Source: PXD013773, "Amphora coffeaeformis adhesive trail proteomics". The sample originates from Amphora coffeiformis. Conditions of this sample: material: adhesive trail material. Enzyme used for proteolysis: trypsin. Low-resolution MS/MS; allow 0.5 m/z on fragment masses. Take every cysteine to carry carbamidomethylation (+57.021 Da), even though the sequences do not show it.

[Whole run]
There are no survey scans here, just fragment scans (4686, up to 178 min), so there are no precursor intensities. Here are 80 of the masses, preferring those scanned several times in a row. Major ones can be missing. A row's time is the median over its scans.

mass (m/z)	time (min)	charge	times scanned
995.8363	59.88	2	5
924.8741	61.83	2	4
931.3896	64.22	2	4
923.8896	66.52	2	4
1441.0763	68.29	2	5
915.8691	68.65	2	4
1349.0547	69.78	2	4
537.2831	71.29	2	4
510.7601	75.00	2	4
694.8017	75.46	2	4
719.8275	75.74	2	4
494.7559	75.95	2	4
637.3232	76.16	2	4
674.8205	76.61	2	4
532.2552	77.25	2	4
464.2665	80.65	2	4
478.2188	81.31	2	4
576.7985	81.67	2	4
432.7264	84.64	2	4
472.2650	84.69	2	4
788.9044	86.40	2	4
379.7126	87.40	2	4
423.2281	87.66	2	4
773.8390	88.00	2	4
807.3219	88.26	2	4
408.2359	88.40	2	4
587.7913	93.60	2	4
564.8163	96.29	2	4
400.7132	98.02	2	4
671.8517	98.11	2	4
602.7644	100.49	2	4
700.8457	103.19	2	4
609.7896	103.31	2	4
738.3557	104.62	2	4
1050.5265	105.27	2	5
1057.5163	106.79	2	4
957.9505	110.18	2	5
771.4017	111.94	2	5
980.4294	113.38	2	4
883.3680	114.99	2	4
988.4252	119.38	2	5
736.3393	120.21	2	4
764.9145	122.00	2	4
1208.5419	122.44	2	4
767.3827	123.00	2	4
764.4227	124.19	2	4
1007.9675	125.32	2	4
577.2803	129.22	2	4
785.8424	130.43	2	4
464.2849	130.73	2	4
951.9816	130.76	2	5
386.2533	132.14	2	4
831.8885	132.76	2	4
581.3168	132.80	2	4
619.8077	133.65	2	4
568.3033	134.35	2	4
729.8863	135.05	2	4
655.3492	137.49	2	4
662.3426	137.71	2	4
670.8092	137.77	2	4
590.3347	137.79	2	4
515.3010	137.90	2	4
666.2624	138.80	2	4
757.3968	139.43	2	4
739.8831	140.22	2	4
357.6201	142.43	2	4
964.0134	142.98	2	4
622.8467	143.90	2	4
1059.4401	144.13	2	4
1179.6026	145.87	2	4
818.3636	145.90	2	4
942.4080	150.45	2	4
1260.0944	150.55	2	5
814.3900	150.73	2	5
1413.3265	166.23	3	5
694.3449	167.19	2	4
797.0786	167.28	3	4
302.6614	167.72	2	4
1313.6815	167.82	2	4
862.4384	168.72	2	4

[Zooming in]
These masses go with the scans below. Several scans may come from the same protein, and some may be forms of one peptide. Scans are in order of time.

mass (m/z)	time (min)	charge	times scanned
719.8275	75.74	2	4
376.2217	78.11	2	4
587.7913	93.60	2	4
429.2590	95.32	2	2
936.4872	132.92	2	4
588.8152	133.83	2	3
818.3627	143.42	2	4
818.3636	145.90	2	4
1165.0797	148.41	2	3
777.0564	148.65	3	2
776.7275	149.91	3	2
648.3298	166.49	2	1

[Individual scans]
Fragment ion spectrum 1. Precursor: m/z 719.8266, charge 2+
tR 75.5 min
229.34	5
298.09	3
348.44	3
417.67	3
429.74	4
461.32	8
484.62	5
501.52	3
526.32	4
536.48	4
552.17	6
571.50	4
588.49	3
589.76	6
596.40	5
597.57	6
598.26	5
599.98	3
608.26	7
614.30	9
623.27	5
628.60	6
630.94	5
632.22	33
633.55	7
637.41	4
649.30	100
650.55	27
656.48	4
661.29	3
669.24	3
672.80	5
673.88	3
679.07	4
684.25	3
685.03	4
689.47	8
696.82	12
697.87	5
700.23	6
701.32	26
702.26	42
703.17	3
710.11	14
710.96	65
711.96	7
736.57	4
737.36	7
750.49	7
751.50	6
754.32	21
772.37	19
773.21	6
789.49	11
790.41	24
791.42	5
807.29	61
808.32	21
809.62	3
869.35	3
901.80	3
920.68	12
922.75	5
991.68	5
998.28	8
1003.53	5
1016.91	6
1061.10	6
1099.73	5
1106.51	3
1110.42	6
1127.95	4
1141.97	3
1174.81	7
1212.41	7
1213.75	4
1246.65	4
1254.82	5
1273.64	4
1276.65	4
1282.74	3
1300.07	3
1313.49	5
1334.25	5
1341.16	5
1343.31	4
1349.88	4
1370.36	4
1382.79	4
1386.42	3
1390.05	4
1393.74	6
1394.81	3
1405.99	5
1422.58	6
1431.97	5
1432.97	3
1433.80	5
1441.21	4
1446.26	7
Proposed peptides:
#1 ASSSDALGTPETRM[Oxidation] (prob. 99%)
Protein: VWFD domain-containing protein (A0A516EZ61)
Labelled peaks:
552.17	y4
614.30	b7-18
632.22	b7
649.30	y5
689.47	b8
710.96	precursor-18(2+)
750.49	y6
772.37	b9-18
773.21	b9-18 13C
789.49	y7-18
790.41	b9
791.42	b9 13C
807.29	y7
808.32	y7 13C
869.35	b10-18
920.68	y8
991.68	y9
1106.51	y10
1273.64	b13

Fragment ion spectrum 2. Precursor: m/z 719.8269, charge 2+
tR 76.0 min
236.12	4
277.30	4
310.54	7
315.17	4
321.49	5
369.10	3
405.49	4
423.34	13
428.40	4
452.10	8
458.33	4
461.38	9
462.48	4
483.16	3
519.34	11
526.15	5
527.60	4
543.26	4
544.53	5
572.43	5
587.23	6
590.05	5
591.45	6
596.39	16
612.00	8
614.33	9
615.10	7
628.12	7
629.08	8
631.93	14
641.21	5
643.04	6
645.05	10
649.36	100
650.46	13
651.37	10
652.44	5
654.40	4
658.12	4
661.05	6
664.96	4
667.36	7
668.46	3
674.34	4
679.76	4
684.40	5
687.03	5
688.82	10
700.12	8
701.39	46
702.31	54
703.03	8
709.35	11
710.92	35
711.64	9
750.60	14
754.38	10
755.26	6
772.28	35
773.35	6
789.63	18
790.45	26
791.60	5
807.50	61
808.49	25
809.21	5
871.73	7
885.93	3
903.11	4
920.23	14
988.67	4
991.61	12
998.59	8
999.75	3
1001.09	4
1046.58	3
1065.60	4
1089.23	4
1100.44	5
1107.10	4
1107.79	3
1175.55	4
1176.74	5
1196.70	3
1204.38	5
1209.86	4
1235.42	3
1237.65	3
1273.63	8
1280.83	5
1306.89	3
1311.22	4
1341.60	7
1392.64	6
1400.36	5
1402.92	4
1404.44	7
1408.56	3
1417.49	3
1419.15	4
Same precursor as scan 1 and at about the same time. Recurring here: scan 1's b9, b13, y5, y6, y7 and y9.
Proposed peptides:
#1 ASSSDALGTPETRM[Oxidation] (prob. 99%)
Protein: VWFD domain-containing protein (A0A516EZ61)
Labelled peaks:
315.17	b4-18
423.34	y3
519.34	b6
614.33	b7-18
631.93	y12-18(2+)
649.36	y5
650.46	y5 13C
684.40	y13(2+)
710.92	precursor-18(2+)
750.60	y6
790.45	b9
791.60	b9 13C
807.50	y7
808.49	y7 13C
991.61	y9
998.59	b11-18
999.75	b11-18 13C
1175.55	y11-18
1273.63	b13

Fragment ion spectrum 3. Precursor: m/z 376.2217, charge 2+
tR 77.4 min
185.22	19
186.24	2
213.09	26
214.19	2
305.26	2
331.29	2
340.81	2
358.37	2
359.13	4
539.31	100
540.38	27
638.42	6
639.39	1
Proposed peptides:
#1 IVYAGTK (prob. 80%)
#2 other (prob. 20%)
Protein: VWFD domain-containing protein (A0A516EZ61), if the peptide is right
Labelled peaks:
185.22	a2
213.09	b2
305.26	y3
539.31	y5
540.38	y5 13C
638.42	y6
639.39	y6 13C

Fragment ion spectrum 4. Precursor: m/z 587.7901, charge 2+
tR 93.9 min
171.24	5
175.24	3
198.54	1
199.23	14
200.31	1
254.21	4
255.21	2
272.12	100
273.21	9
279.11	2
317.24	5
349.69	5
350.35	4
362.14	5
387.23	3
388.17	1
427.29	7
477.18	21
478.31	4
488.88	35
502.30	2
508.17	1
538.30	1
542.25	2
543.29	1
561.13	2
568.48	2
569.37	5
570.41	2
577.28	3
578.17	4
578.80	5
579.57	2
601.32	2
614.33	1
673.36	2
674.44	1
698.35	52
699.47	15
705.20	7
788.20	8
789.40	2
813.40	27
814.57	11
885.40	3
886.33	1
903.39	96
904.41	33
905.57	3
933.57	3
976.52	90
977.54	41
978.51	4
Proposed peptides:
#1 VVYDPVDDPR (prob. 99%)
Protein: VWFD domain-containing protein (A0A516EZ61)
Labelled peaks:
171.24	a2
175.24	y1
199.23	b2
254.21	y2-18
272.12	y2
349.69	y6(2+)
362.14	b3
387.23	y3
477.18	b4
478.31	b4 13C
488.88	y8(2+)
502.30	y4
578.80	precursor-18(2+)
673.36	b6
674.44	b6 13C
698.35	y6
699.47	y6 13C
813.40	y7
814.57	y7 13C
885.40	b8-18
886.33	b8-18 13C
903.39	b8
904.41	b8 13C
976.52	y8
977.54	y8 13C

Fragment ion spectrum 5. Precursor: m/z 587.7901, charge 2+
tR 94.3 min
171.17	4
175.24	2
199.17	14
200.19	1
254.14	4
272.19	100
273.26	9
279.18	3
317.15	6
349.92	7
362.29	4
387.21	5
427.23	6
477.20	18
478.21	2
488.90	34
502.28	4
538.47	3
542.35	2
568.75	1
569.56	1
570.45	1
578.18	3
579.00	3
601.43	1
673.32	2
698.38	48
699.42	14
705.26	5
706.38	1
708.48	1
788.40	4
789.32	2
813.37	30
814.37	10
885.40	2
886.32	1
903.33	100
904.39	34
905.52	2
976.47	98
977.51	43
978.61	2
The same precursor as scan 4 and at about the same time. Recurring here: scan 4's y2, y3, y4, y6, y6(2+), y7, y8 and y8(2+).
Proposed peptides:
#1 VVYDPVDDPR (prob. 99%)
Protein: VWFD domain-containing protein (A0A516EZ61)
Labelled peaks:
171.17	a2
175.24	y1
199.17	b2
254.14	y2-18
272.19	y2
349.92	y6(2+)
362.29	b3
387.21	y3
477.20	b4
478.21	b4 13C
488.90	y8(2+)
502.28	y4
538.47	y9(2+)
579.00	precursor-18(2+)
673.32	b6
698.38	y6
699.42	y6 13C
788.40	b7
789.32	b7 13C
813.37	y7
814.37	y7 13C
885.40	b8-18
886.32	b8-18 13C
903.33	b8
904.39	b8 13C
976.47	y8
977.51	y8 13C

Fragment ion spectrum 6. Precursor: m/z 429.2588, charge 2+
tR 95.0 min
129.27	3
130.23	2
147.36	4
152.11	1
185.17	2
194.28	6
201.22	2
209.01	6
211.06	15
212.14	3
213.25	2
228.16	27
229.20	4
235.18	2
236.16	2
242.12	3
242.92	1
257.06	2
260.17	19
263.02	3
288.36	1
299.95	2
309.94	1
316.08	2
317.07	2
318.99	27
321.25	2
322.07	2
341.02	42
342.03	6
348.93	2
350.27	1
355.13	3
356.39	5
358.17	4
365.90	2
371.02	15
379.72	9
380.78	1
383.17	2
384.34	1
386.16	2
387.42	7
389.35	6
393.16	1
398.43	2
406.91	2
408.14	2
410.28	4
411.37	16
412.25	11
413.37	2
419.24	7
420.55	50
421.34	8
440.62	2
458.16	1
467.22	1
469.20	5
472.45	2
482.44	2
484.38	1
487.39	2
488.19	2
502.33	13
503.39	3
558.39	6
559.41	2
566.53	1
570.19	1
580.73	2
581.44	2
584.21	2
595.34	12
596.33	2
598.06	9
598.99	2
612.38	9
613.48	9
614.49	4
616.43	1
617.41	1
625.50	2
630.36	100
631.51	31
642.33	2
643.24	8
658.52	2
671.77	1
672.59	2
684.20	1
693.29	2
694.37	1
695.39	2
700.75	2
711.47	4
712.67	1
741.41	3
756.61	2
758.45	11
Proposed peptides:
#1 VQQIEIK (prob. 98%)
Protein: Choice-of-anchor A domain-containing protein (ACOF00016_LOCUS346, A0A7S3KY60)
Labelled peaks:
211.06	b2-17
228.16	b2
260.17	y2
379.72	y6(2+)
389.35	y3
420.55	precursor-18(2+)
469.20	b4
502.33	y4
503.39	y4 13C
612.38	y5-18
630.36	y5
631.51	y5 13C
711.47	b6
741.41	y6-17
758.45	y6

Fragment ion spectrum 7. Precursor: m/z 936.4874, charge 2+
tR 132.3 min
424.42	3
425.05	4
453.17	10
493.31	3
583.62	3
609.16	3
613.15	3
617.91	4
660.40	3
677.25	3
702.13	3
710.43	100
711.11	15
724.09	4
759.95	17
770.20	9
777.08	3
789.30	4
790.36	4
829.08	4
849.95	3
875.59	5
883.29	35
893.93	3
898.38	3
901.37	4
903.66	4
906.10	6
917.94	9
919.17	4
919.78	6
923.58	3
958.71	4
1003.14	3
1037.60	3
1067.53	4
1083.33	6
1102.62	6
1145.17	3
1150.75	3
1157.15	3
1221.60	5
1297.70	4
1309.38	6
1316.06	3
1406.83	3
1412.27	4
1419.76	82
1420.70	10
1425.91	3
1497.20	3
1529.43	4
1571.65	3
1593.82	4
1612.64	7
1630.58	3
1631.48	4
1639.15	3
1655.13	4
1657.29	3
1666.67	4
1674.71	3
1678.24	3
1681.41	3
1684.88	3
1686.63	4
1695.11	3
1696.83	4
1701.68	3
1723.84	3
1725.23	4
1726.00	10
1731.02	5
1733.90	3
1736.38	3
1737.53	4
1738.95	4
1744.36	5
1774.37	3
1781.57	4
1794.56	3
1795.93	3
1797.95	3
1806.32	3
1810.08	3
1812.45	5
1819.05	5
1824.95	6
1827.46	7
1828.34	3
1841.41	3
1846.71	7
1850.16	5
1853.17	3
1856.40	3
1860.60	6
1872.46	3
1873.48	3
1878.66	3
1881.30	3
Proposed peptides:
#1 [Gln->pyro-Glu]-QEIVPGYSLLEDGEVLK (prob. 90%)
Protein: VWFD domain-containing protein (A0A516EZ61)
Labelled peaks:
453.17	b4
660.40	y6
710.43	y13(2+)
759.95	y14(2+)
770.20	b7
789.30	y7
1102.62	y10
1419.76	y13
1420.70	y13 13C
1612.64	b15
1726.00	b16

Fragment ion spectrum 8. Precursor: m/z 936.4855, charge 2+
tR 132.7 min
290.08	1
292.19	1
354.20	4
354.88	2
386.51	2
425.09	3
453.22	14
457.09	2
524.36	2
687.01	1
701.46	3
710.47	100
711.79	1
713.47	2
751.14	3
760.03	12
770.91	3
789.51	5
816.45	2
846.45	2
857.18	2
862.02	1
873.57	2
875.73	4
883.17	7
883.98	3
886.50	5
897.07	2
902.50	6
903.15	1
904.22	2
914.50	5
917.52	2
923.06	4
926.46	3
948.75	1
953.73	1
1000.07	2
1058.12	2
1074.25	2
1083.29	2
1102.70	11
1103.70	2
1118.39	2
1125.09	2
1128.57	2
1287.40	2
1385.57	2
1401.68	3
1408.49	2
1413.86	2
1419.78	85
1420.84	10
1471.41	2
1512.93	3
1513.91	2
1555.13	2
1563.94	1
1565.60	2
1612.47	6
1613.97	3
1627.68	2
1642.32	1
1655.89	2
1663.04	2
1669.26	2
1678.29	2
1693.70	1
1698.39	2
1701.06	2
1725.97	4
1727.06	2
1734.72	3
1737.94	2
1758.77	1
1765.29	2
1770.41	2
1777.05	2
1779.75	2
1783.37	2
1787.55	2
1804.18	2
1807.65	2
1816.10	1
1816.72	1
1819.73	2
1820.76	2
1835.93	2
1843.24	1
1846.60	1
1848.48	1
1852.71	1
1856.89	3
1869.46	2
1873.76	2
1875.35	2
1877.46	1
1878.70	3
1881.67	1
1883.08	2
The same precursor as scan 7 and at about the same time. Shared peaks include scan 7's b4, b16, y7, y10, y13, y13(2+) and y14(2+).
Proposed peptides:
#1 [Gln->pyro-Glu]-QEIVPGYSLLEDGEVLK (prob. 99%)
Protein: VWFD domain-containing protein (A0A516EZ61)
Labelled peaks:
354.20	b3
453.22	b4
701.46	y13-18(2+)
710.47	y13(2+)
760.03	y14(2+)
789.51	y7
816.45	y15(2+)
902.50	y8
1102.70	y10
1103.70	y10 13C
1401.68	y13-18
1419.78	y13
1420.84	y13 13C
1613.97	y15-18
1725.97	b16
1727.06	b16 13C

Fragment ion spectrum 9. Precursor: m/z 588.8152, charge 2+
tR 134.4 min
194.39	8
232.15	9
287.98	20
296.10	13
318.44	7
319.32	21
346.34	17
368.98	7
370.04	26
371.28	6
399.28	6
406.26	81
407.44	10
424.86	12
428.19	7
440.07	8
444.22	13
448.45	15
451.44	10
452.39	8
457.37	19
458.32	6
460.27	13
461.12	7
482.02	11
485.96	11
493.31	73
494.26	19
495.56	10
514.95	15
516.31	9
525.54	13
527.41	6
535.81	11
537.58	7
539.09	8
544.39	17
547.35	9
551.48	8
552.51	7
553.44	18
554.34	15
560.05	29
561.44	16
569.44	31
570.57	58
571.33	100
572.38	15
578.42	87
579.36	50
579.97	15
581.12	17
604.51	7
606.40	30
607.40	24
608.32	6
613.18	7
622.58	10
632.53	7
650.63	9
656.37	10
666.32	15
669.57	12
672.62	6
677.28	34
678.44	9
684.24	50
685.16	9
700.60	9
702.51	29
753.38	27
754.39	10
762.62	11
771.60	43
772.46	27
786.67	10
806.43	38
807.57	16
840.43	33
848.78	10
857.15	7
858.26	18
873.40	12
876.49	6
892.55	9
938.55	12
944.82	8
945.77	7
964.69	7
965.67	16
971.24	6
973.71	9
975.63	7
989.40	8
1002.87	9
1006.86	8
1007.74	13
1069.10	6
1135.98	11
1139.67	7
Proposed peptides:
#1 GLSIEAISSSGR (prob. 99%)
Protein: VWFD domain-containing protein (A0A516EZ61)
Labelled peaks:
232.15	y2
319.32	y3
406.26	y4
407.44	y4 13C
460.27	y9(2+)
493.31	y5
494.26	y5 13C
571.33	b6
572.38	b6 13C
579.97	precursor-18(2+)
606.40	y6
677.28	y7
678.44	y7 13C
684.24	b7
685.16	b7 13C
753.38	b8-18
754.39	b8-18 13C
771.60	b8
772.46	b8 13C
806.43	y8
807.57	y8 13C
840.43	b9-18

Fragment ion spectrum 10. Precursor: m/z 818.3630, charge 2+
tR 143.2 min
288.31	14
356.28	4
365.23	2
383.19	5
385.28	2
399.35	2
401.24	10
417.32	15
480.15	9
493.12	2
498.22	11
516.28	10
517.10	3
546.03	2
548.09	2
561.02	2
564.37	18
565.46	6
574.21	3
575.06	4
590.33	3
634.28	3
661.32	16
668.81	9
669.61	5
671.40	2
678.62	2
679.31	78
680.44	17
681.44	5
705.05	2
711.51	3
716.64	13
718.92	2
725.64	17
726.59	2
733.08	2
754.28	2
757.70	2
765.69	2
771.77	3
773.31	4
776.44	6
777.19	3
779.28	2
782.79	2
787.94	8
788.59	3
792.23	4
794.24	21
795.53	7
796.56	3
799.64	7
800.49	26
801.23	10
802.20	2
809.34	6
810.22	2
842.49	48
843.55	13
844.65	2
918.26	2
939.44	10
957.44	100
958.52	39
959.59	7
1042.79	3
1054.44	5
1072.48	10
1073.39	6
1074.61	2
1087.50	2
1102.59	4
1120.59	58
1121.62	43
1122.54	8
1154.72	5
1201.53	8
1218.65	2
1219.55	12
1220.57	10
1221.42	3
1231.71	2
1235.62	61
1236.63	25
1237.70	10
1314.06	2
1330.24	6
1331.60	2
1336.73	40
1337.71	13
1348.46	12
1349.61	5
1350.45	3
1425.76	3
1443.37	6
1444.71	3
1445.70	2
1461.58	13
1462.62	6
Proposed peptides:
#1 ADLTDYDYDFEIR (prob. 99%)
Protein: VWFD domain-containing protein (A0A516EZ61)
Labelled peaks:
288.31	y2
383.19	b4-18
399.35	y3-18
401.24	b4
417.32	y3
498.22	b5-18
516.28	b5
517.10	b5 13C
564.37	y4
565.46	y4 13C
661.32	b6-18
668.81	y10(2+)
679.31	b6 or y5
725.64	y11(2+)
776.44	b7-18
794.24	b7
842.49	y6
843.55	y6 13C
939.44	b8-18 or y7-18
957.44	y7
958.52	y7 13C
1054.44	b9-18
1072.48	b9
1073.39	b9 13C
1102.59	y8-18
1120.59	y8
1121.62	y8 13C
1201.53	b10-18
1219.55	b10
1220.57	b10 13C
1235.62	y9
1236.63	y9 13C
1336.73	y10
1337.71	y10 13C
1348.46	b11
1349.61	b11 13C
1461.58	b12
1462.62	b12 13C

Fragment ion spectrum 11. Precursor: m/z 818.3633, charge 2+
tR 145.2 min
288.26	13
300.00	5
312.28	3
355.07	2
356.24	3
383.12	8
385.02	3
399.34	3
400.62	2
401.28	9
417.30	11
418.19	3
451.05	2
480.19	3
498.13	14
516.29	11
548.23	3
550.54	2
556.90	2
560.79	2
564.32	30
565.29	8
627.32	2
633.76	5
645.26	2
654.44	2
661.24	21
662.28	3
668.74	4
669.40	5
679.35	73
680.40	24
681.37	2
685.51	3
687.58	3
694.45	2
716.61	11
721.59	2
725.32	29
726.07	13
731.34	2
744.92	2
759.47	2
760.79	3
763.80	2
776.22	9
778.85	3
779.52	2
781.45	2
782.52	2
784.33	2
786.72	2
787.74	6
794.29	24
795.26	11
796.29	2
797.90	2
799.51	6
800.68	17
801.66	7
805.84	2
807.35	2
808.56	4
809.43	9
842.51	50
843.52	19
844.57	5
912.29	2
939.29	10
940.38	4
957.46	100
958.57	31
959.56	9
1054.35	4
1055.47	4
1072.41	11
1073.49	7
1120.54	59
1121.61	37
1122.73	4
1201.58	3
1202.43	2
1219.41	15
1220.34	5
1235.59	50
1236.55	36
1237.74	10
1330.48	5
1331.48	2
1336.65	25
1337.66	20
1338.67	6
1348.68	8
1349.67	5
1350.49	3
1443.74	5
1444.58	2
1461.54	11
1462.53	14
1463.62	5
The same precursor as scan 10, but 2 min later. Shared peaks include scan 10's y3, y4, y6, y7, y8, y9, y10 and y11(2+).
Proposed peptides:
#1 ADLTDYDYDFEIR (prob. 99%)
Protein: VWFD domain-containing protein (A0A516EZ61)
Labelled peaks:
288.26	y2
383.12	b4-18
399.34	y3-18
401.28	b4
417.30	y3
418.19	y3 13C
498.13	b5-18
516.29	b5
560.79	y8(2+)
564.32	y4
565.29	y4 13C
661.24	b6-18
679.35	y5 or b6
716.61	y11-18(2+)
725.32	y11(2+)
794.29	b7
795.26	b7 13C
809.43	precursor-18(2+)
842.51	y6
843.52	y6 13C
957.46	y7
958.57	y7 13C
1054.35	b9-18
1072.41	b9
1073.49	b9 13C
1120.54	y8
1121.61	y8 13C
1201.58	b10-18
1202.43	b10-18 13C
1219.41	b10
1220.34	b10 13C
1235.59	y9
1236.55	y9 13C
1330.48	b11-18
1331.48	b11-18 13C
1336.65	y10
1337.66	y10 13C
1348.68	b11
1349.67	b11 13C
1443.74	b12-18
1444.58	b12-18 13C
1461.54	b12

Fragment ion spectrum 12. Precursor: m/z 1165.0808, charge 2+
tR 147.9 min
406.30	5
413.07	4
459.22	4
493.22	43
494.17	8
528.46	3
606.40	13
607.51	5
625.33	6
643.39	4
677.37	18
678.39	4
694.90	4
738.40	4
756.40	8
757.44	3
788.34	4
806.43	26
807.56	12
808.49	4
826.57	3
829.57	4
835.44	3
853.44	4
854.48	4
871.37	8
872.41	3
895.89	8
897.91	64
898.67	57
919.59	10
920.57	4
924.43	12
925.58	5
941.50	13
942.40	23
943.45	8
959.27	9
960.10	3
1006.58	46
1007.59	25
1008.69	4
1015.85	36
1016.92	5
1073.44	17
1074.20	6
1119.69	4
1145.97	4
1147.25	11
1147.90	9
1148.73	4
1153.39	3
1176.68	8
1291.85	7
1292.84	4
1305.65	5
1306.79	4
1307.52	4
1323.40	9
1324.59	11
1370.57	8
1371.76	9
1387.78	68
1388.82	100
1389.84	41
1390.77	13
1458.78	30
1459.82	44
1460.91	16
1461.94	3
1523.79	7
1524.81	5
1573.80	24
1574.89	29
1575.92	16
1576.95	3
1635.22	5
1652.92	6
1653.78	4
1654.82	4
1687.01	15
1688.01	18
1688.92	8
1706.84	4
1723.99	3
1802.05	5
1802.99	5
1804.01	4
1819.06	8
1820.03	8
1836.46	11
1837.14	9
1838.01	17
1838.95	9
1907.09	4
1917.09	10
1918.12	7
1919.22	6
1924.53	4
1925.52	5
Relative to scan 9, this peptide measures about 1152.53 Da heavier. Recurring here: that scan's y4, y5, y6, y7 and y8. Moved by the same mass: scan 9's b6 to 1723.99 (b17 here).
Proposed peptides:
#1 AIDLN[Deamidated]DIDAPNGLSIEAISSSGR (prob. 95%)
Protein: VWFD domain-containing protein (A0A516EZ61)
Labelled peaks:
406.30	y4
493.22	y5
494.17	y5 13C
606.40	y6
607.51	y6 13C
625.33	b6-18
643.39	b6
677.37	y7
678.39	y7 13C
738.40	b7-18
756.40	b7
757.44	b7 13C
788.34	y8-18
806.43	y8
807.56	y8 13C
853.44	b8-18
871.37	b8
872.41	b8 13C
919.59	y9
920.57	y9 13C
924.43	b9-18
942.40	b9
943.45	b9 13C
959.27	y19(2+)
1006.58	y10
1007.59	y10 13C
1015.85	y20(2+)
1119.69	y11
1176.68	y12
1305.65	b13-18
1387.78	y14
1458.78	y15
1523.79	b15
1524.81	b15 13C
1573.80	y16
1574.89	y16 13C
1652.92	b16
1653.78	b16 13C
1687.01	y17
1688.01	y17 13C
1706.84	b17-17
1723.99	b17
1802.05	y18
1802.99	y18 13C
1819.06	b18-18
1907.09	b19-17
1917.09	y19
1918.12	y19 13C

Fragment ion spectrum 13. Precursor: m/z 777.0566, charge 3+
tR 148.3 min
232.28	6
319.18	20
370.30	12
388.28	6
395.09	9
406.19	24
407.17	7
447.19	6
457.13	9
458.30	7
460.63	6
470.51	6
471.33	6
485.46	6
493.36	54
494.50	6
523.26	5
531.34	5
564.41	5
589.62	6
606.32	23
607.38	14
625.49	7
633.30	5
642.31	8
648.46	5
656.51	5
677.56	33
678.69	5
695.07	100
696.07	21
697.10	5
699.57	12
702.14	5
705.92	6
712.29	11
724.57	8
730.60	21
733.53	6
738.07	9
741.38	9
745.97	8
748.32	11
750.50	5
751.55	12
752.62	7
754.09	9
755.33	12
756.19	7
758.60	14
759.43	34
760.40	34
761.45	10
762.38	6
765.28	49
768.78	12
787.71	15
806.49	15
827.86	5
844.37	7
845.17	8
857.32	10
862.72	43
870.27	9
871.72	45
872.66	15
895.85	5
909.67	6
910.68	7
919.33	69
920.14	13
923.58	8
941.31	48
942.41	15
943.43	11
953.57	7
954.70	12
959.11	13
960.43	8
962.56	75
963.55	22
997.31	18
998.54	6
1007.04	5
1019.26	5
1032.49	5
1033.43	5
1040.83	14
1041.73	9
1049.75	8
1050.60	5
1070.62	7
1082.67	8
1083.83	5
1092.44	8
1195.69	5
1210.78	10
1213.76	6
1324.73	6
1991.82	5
Same neutral mass as scan 12, in a different charge state and at about the same time. A modification may sit on another residue here, which would move the fragments between the two sites. Shared peaks include scan 12's y4, y5, y6, y7, y8 and y19(2+).
Proposed peptides:
#1 AIDLNDIDAPN[Deamidated]GLSIEAISSSGR (prob. 90%)
Protein: VWFD domain-containing protein (A0A516EZ61)
Labelled peaks:
232.28	y2
319.18	y3
388.28	y4-18
406.19	y4
407.17	y4 13C
493.36	y5
494.50	y5 13C
606.32	y6
642.31	b6
677.56	y7
678.69	y7 13C
695.07	y14(2+)
705.92	b14(2+)
730.60	y15(2+)
755.33	b7
756.19	b7 13C
787.71	y16(2+)
806.49	y8
844.37	y17(2+)
862.72	b17(2+)
870.27	b8
919.33	y9 or b18(2+)
923.58	b9-18
941.31	b9
942.41	b9 13C
953.57	b19-18(2+)
959.11	y19(2+)
962.56	b19(2+)
997.31	b20-18(2+)
1040.83	b21-18(2+)
1049.75	b21(2+)
1210.78	b12

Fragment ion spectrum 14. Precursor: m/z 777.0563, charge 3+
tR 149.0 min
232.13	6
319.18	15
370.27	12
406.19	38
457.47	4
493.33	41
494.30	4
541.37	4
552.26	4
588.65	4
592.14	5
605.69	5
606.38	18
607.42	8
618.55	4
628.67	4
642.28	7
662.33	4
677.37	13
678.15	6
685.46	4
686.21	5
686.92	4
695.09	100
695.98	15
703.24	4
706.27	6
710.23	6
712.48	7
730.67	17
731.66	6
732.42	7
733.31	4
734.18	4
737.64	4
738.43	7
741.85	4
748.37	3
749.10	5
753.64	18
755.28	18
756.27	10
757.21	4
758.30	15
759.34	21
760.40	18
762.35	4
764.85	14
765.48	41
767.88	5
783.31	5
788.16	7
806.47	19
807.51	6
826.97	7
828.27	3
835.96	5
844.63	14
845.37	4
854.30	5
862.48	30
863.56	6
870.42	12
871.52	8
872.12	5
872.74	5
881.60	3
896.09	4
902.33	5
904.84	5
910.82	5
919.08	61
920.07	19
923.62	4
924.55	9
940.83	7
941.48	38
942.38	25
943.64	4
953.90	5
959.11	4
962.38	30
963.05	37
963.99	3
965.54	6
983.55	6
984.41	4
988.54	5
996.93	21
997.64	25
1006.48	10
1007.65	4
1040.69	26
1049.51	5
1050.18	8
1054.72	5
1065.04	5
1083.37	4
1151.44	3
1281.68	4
Same neutral mass as scan 12, in a different charge state. A modification may sit on another residue here, which would move the fragments between the two sites. The peaks in common include that scan's y4, y5, y6, y7, y8, y10 and y19(2+).
Proposed peptides:
#1 AIDLNDIDAPN[Deamidated]GLSIEAISSSGR (prob. 95%)
Protein: VWFD domain-containing protein (A0A516EZ61)
Labelled peaks:
232.13	y2
319.18	y3
406.19	y4
493.33	y5
494.30	y5 13C
606.38	y6
607.42	y6 13C
642.28	b6
662.33	b13(2+)
677.37	y7
695.09	y14(2+)
730.67	y15(2+)
738.43	b7-17
753.64	b15-18(2+)
755.28	b7
756.27	b7 13C
762.35	b15(2+)
806.47	y8
807.51	y8 13C
844.63	y17(2+)
862.48	b17(2+)
870.42	b8
871.52	b8 13C
919.08	b18(2+)
941.48	b9
942.38	b9 13C
959.11	y19(2+)
962.38	b19(2+)
988.54	y10-18
996.93	b20-18(2+)
1006.48	y10
1007.65	y10 13C
1040.69	b21-18(2+)
1049.51	b21(2+)

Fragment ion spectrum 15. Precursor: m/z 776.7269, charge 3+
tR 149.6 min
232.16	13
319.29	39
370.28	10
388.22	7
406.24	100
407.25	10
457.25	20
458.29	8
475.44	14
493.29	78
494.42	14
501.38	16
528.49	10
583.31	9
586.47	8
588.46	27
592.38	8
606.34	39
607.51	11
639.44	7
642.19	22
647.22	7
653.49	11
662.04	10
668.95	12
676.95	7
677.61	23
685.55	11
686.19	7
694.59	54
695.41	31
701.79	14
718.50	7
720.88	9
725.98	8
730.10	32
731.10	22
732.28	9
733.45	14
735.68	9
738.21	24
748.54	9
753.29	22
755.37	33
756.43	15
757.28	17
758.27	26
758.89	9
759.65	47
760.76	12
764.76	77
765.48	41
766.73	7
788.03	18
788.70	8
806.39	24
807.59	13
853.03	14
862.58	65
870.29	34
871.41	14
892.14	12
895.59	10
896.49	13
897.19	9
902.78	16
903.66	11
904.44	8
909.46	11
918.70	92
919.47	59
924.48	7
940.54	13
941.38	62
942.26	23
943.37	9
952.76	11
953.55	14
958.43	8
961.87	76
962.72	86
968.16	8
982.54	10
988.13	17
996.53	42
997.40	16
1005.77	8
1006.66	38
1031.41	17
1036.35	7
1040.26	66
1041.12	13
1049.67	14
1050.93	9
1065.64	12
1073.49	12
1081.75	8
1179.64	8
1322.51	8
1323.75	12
Against scan 12, this peptide measures about 0.99 Da lighter. The peaks in common include scan 12's y4, y5, y6, y8, y9 and y10.
Proposed peptides:
#1 AIDLNDIDAPNGLSIEAISSSGR (prob. 99%)
Protein: VWFD domain-containing protein (A0A516EZ61)
Labelled peaks:
232.16	y2
319.29	y3
388.22	y4-18
406.24	y4
407.25	y4 13C
493.29	y5
494.42	y5 13C
606.34	y6
607.51	y6 13C
662.04	b13(2+)
694.59	y14(2+)
730.10	y15(2+)
755.37	b7
756.43	b7 13C
806.39	y8
853.03	b17-18(2+)
870.29	b8
871.41	b8 13C
909.46	b18-18(2+)
918.70	b18(2+)
919.47	y9
924.48	b9-17
941.38	b9
942.26	b9 13C
958.43	y19(2+)
961.87	b19(2+)
996.53	b20-18(2+)
1006.66	y10
1040.26	b21-18(2+)

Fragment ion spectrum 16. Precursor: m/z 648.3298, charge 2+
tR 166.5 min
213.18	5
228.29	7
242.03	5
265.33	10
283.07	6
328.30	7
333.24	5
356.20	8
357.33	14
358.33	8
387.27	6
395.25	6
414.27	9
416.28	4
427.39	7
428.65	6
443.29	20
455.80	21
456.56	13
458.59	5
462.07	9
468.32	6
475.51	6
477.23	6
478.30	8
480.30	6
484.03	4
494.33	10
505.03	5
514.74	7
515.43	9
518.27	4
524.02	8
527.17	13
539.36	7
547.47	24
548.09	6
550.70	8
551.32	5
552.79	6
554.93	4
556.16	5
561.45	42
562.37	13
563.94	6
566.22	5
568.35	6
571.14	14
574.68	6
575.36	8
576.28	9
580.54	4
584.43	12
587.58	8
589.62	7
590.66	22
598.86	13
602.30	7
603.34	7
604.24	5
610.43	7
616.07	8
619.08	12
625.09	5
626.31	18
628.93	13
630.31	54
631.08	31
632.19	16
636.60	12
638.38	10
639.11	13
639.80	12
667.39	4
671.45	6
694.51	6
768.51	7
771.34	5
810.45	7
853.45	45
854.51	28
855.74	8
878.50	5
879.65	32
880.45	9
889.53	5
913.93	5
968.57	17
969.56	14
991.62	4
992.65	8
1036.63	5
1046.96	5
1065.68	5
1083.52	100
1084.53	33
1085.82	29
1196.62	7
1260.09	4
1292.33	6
Proposed peptides:
#1 VLDDPDFSFIK (prob. 99%)
Protein: LOV domain-containing protein (ACOF00016_LOCUS4744, A0A7S3L1R1)
Labelled peaks:
213.18	b2
328.30	b3
443.29	b4
477.23	y4-17
494.33	y4
598.86	y10(2+)
853.45	y7
854.51	y7 13C
889.53	b8
968.57	y8
1036.63	b9
1083.52	y9
1084.53	y9 13C
1196.62	y10

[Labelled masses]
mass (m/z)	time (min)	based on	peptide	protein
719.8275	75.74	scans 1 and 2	ASSSDALGTPETRM[Oxidation]	VWFD domain-containing protein (A0A516EZ61)
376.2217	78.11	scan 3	IVYAGTK (uncertain)	VWFD domain-containing protein (A0A516EZ61), if the peptide is right
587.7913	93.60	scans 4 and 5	VVYDPVDDPR	VWFD domain-containing protein (A0A516EZ61)
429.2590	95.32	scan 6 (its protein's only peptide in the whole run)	VQQIEIK	Choice-of-anchor A domain-containing protein (A0A7S3KY60) (rests on one peptide)
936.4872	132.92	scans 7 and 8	[Gln->pyro-Glu]-QEIVPGYSLLEDGEVLK	VWFD domain-containing protein (A0A516EZ61)
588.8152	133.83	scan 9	GLSIEAISSSGR	VWFD domain-containing protein (A0A516EZ61)
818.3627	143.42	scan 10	ADLTDYDYDFEIR	VWFD domain-containing protein (A0A516EZ61)
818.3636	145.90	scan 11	ADLTDYDYDFEIR	VWFD domain-containing protein (A0A516EZ61)
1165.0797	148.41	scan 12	AIDLN[Deamidated]DIDAPNGLSIEAISSSGR	VWFD domain-containing protein (A0A516EZ61)
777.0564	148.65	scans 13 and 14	AIDLNDIDAPN[Deamidated]GLSIEAISSSGR	VWFD domain-containing protein (A0A516EZ61)
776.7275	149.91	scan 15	AIDLNDIDAPNGLSIEAISSSGR	VWFD domain-containing protein (A0A516EZ61)
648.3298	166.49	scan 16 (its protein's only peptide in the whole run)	VLDDPDFSFIK	LOV domain-containing protein (A0A7S3L1R1) (rests on one peptide)

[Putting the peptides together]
- Scans 1, 2, 4, 5, 7, 8, 9, 10, 11, 12, 13, 14 and 15: 6 peptides of VWFD domain-containing protein (A0A516EZ61). These scans cover residues 18-27, 196-212, 279-292, 334-356 and 621-633 of its 999 residues. Scan 3 may belong here too.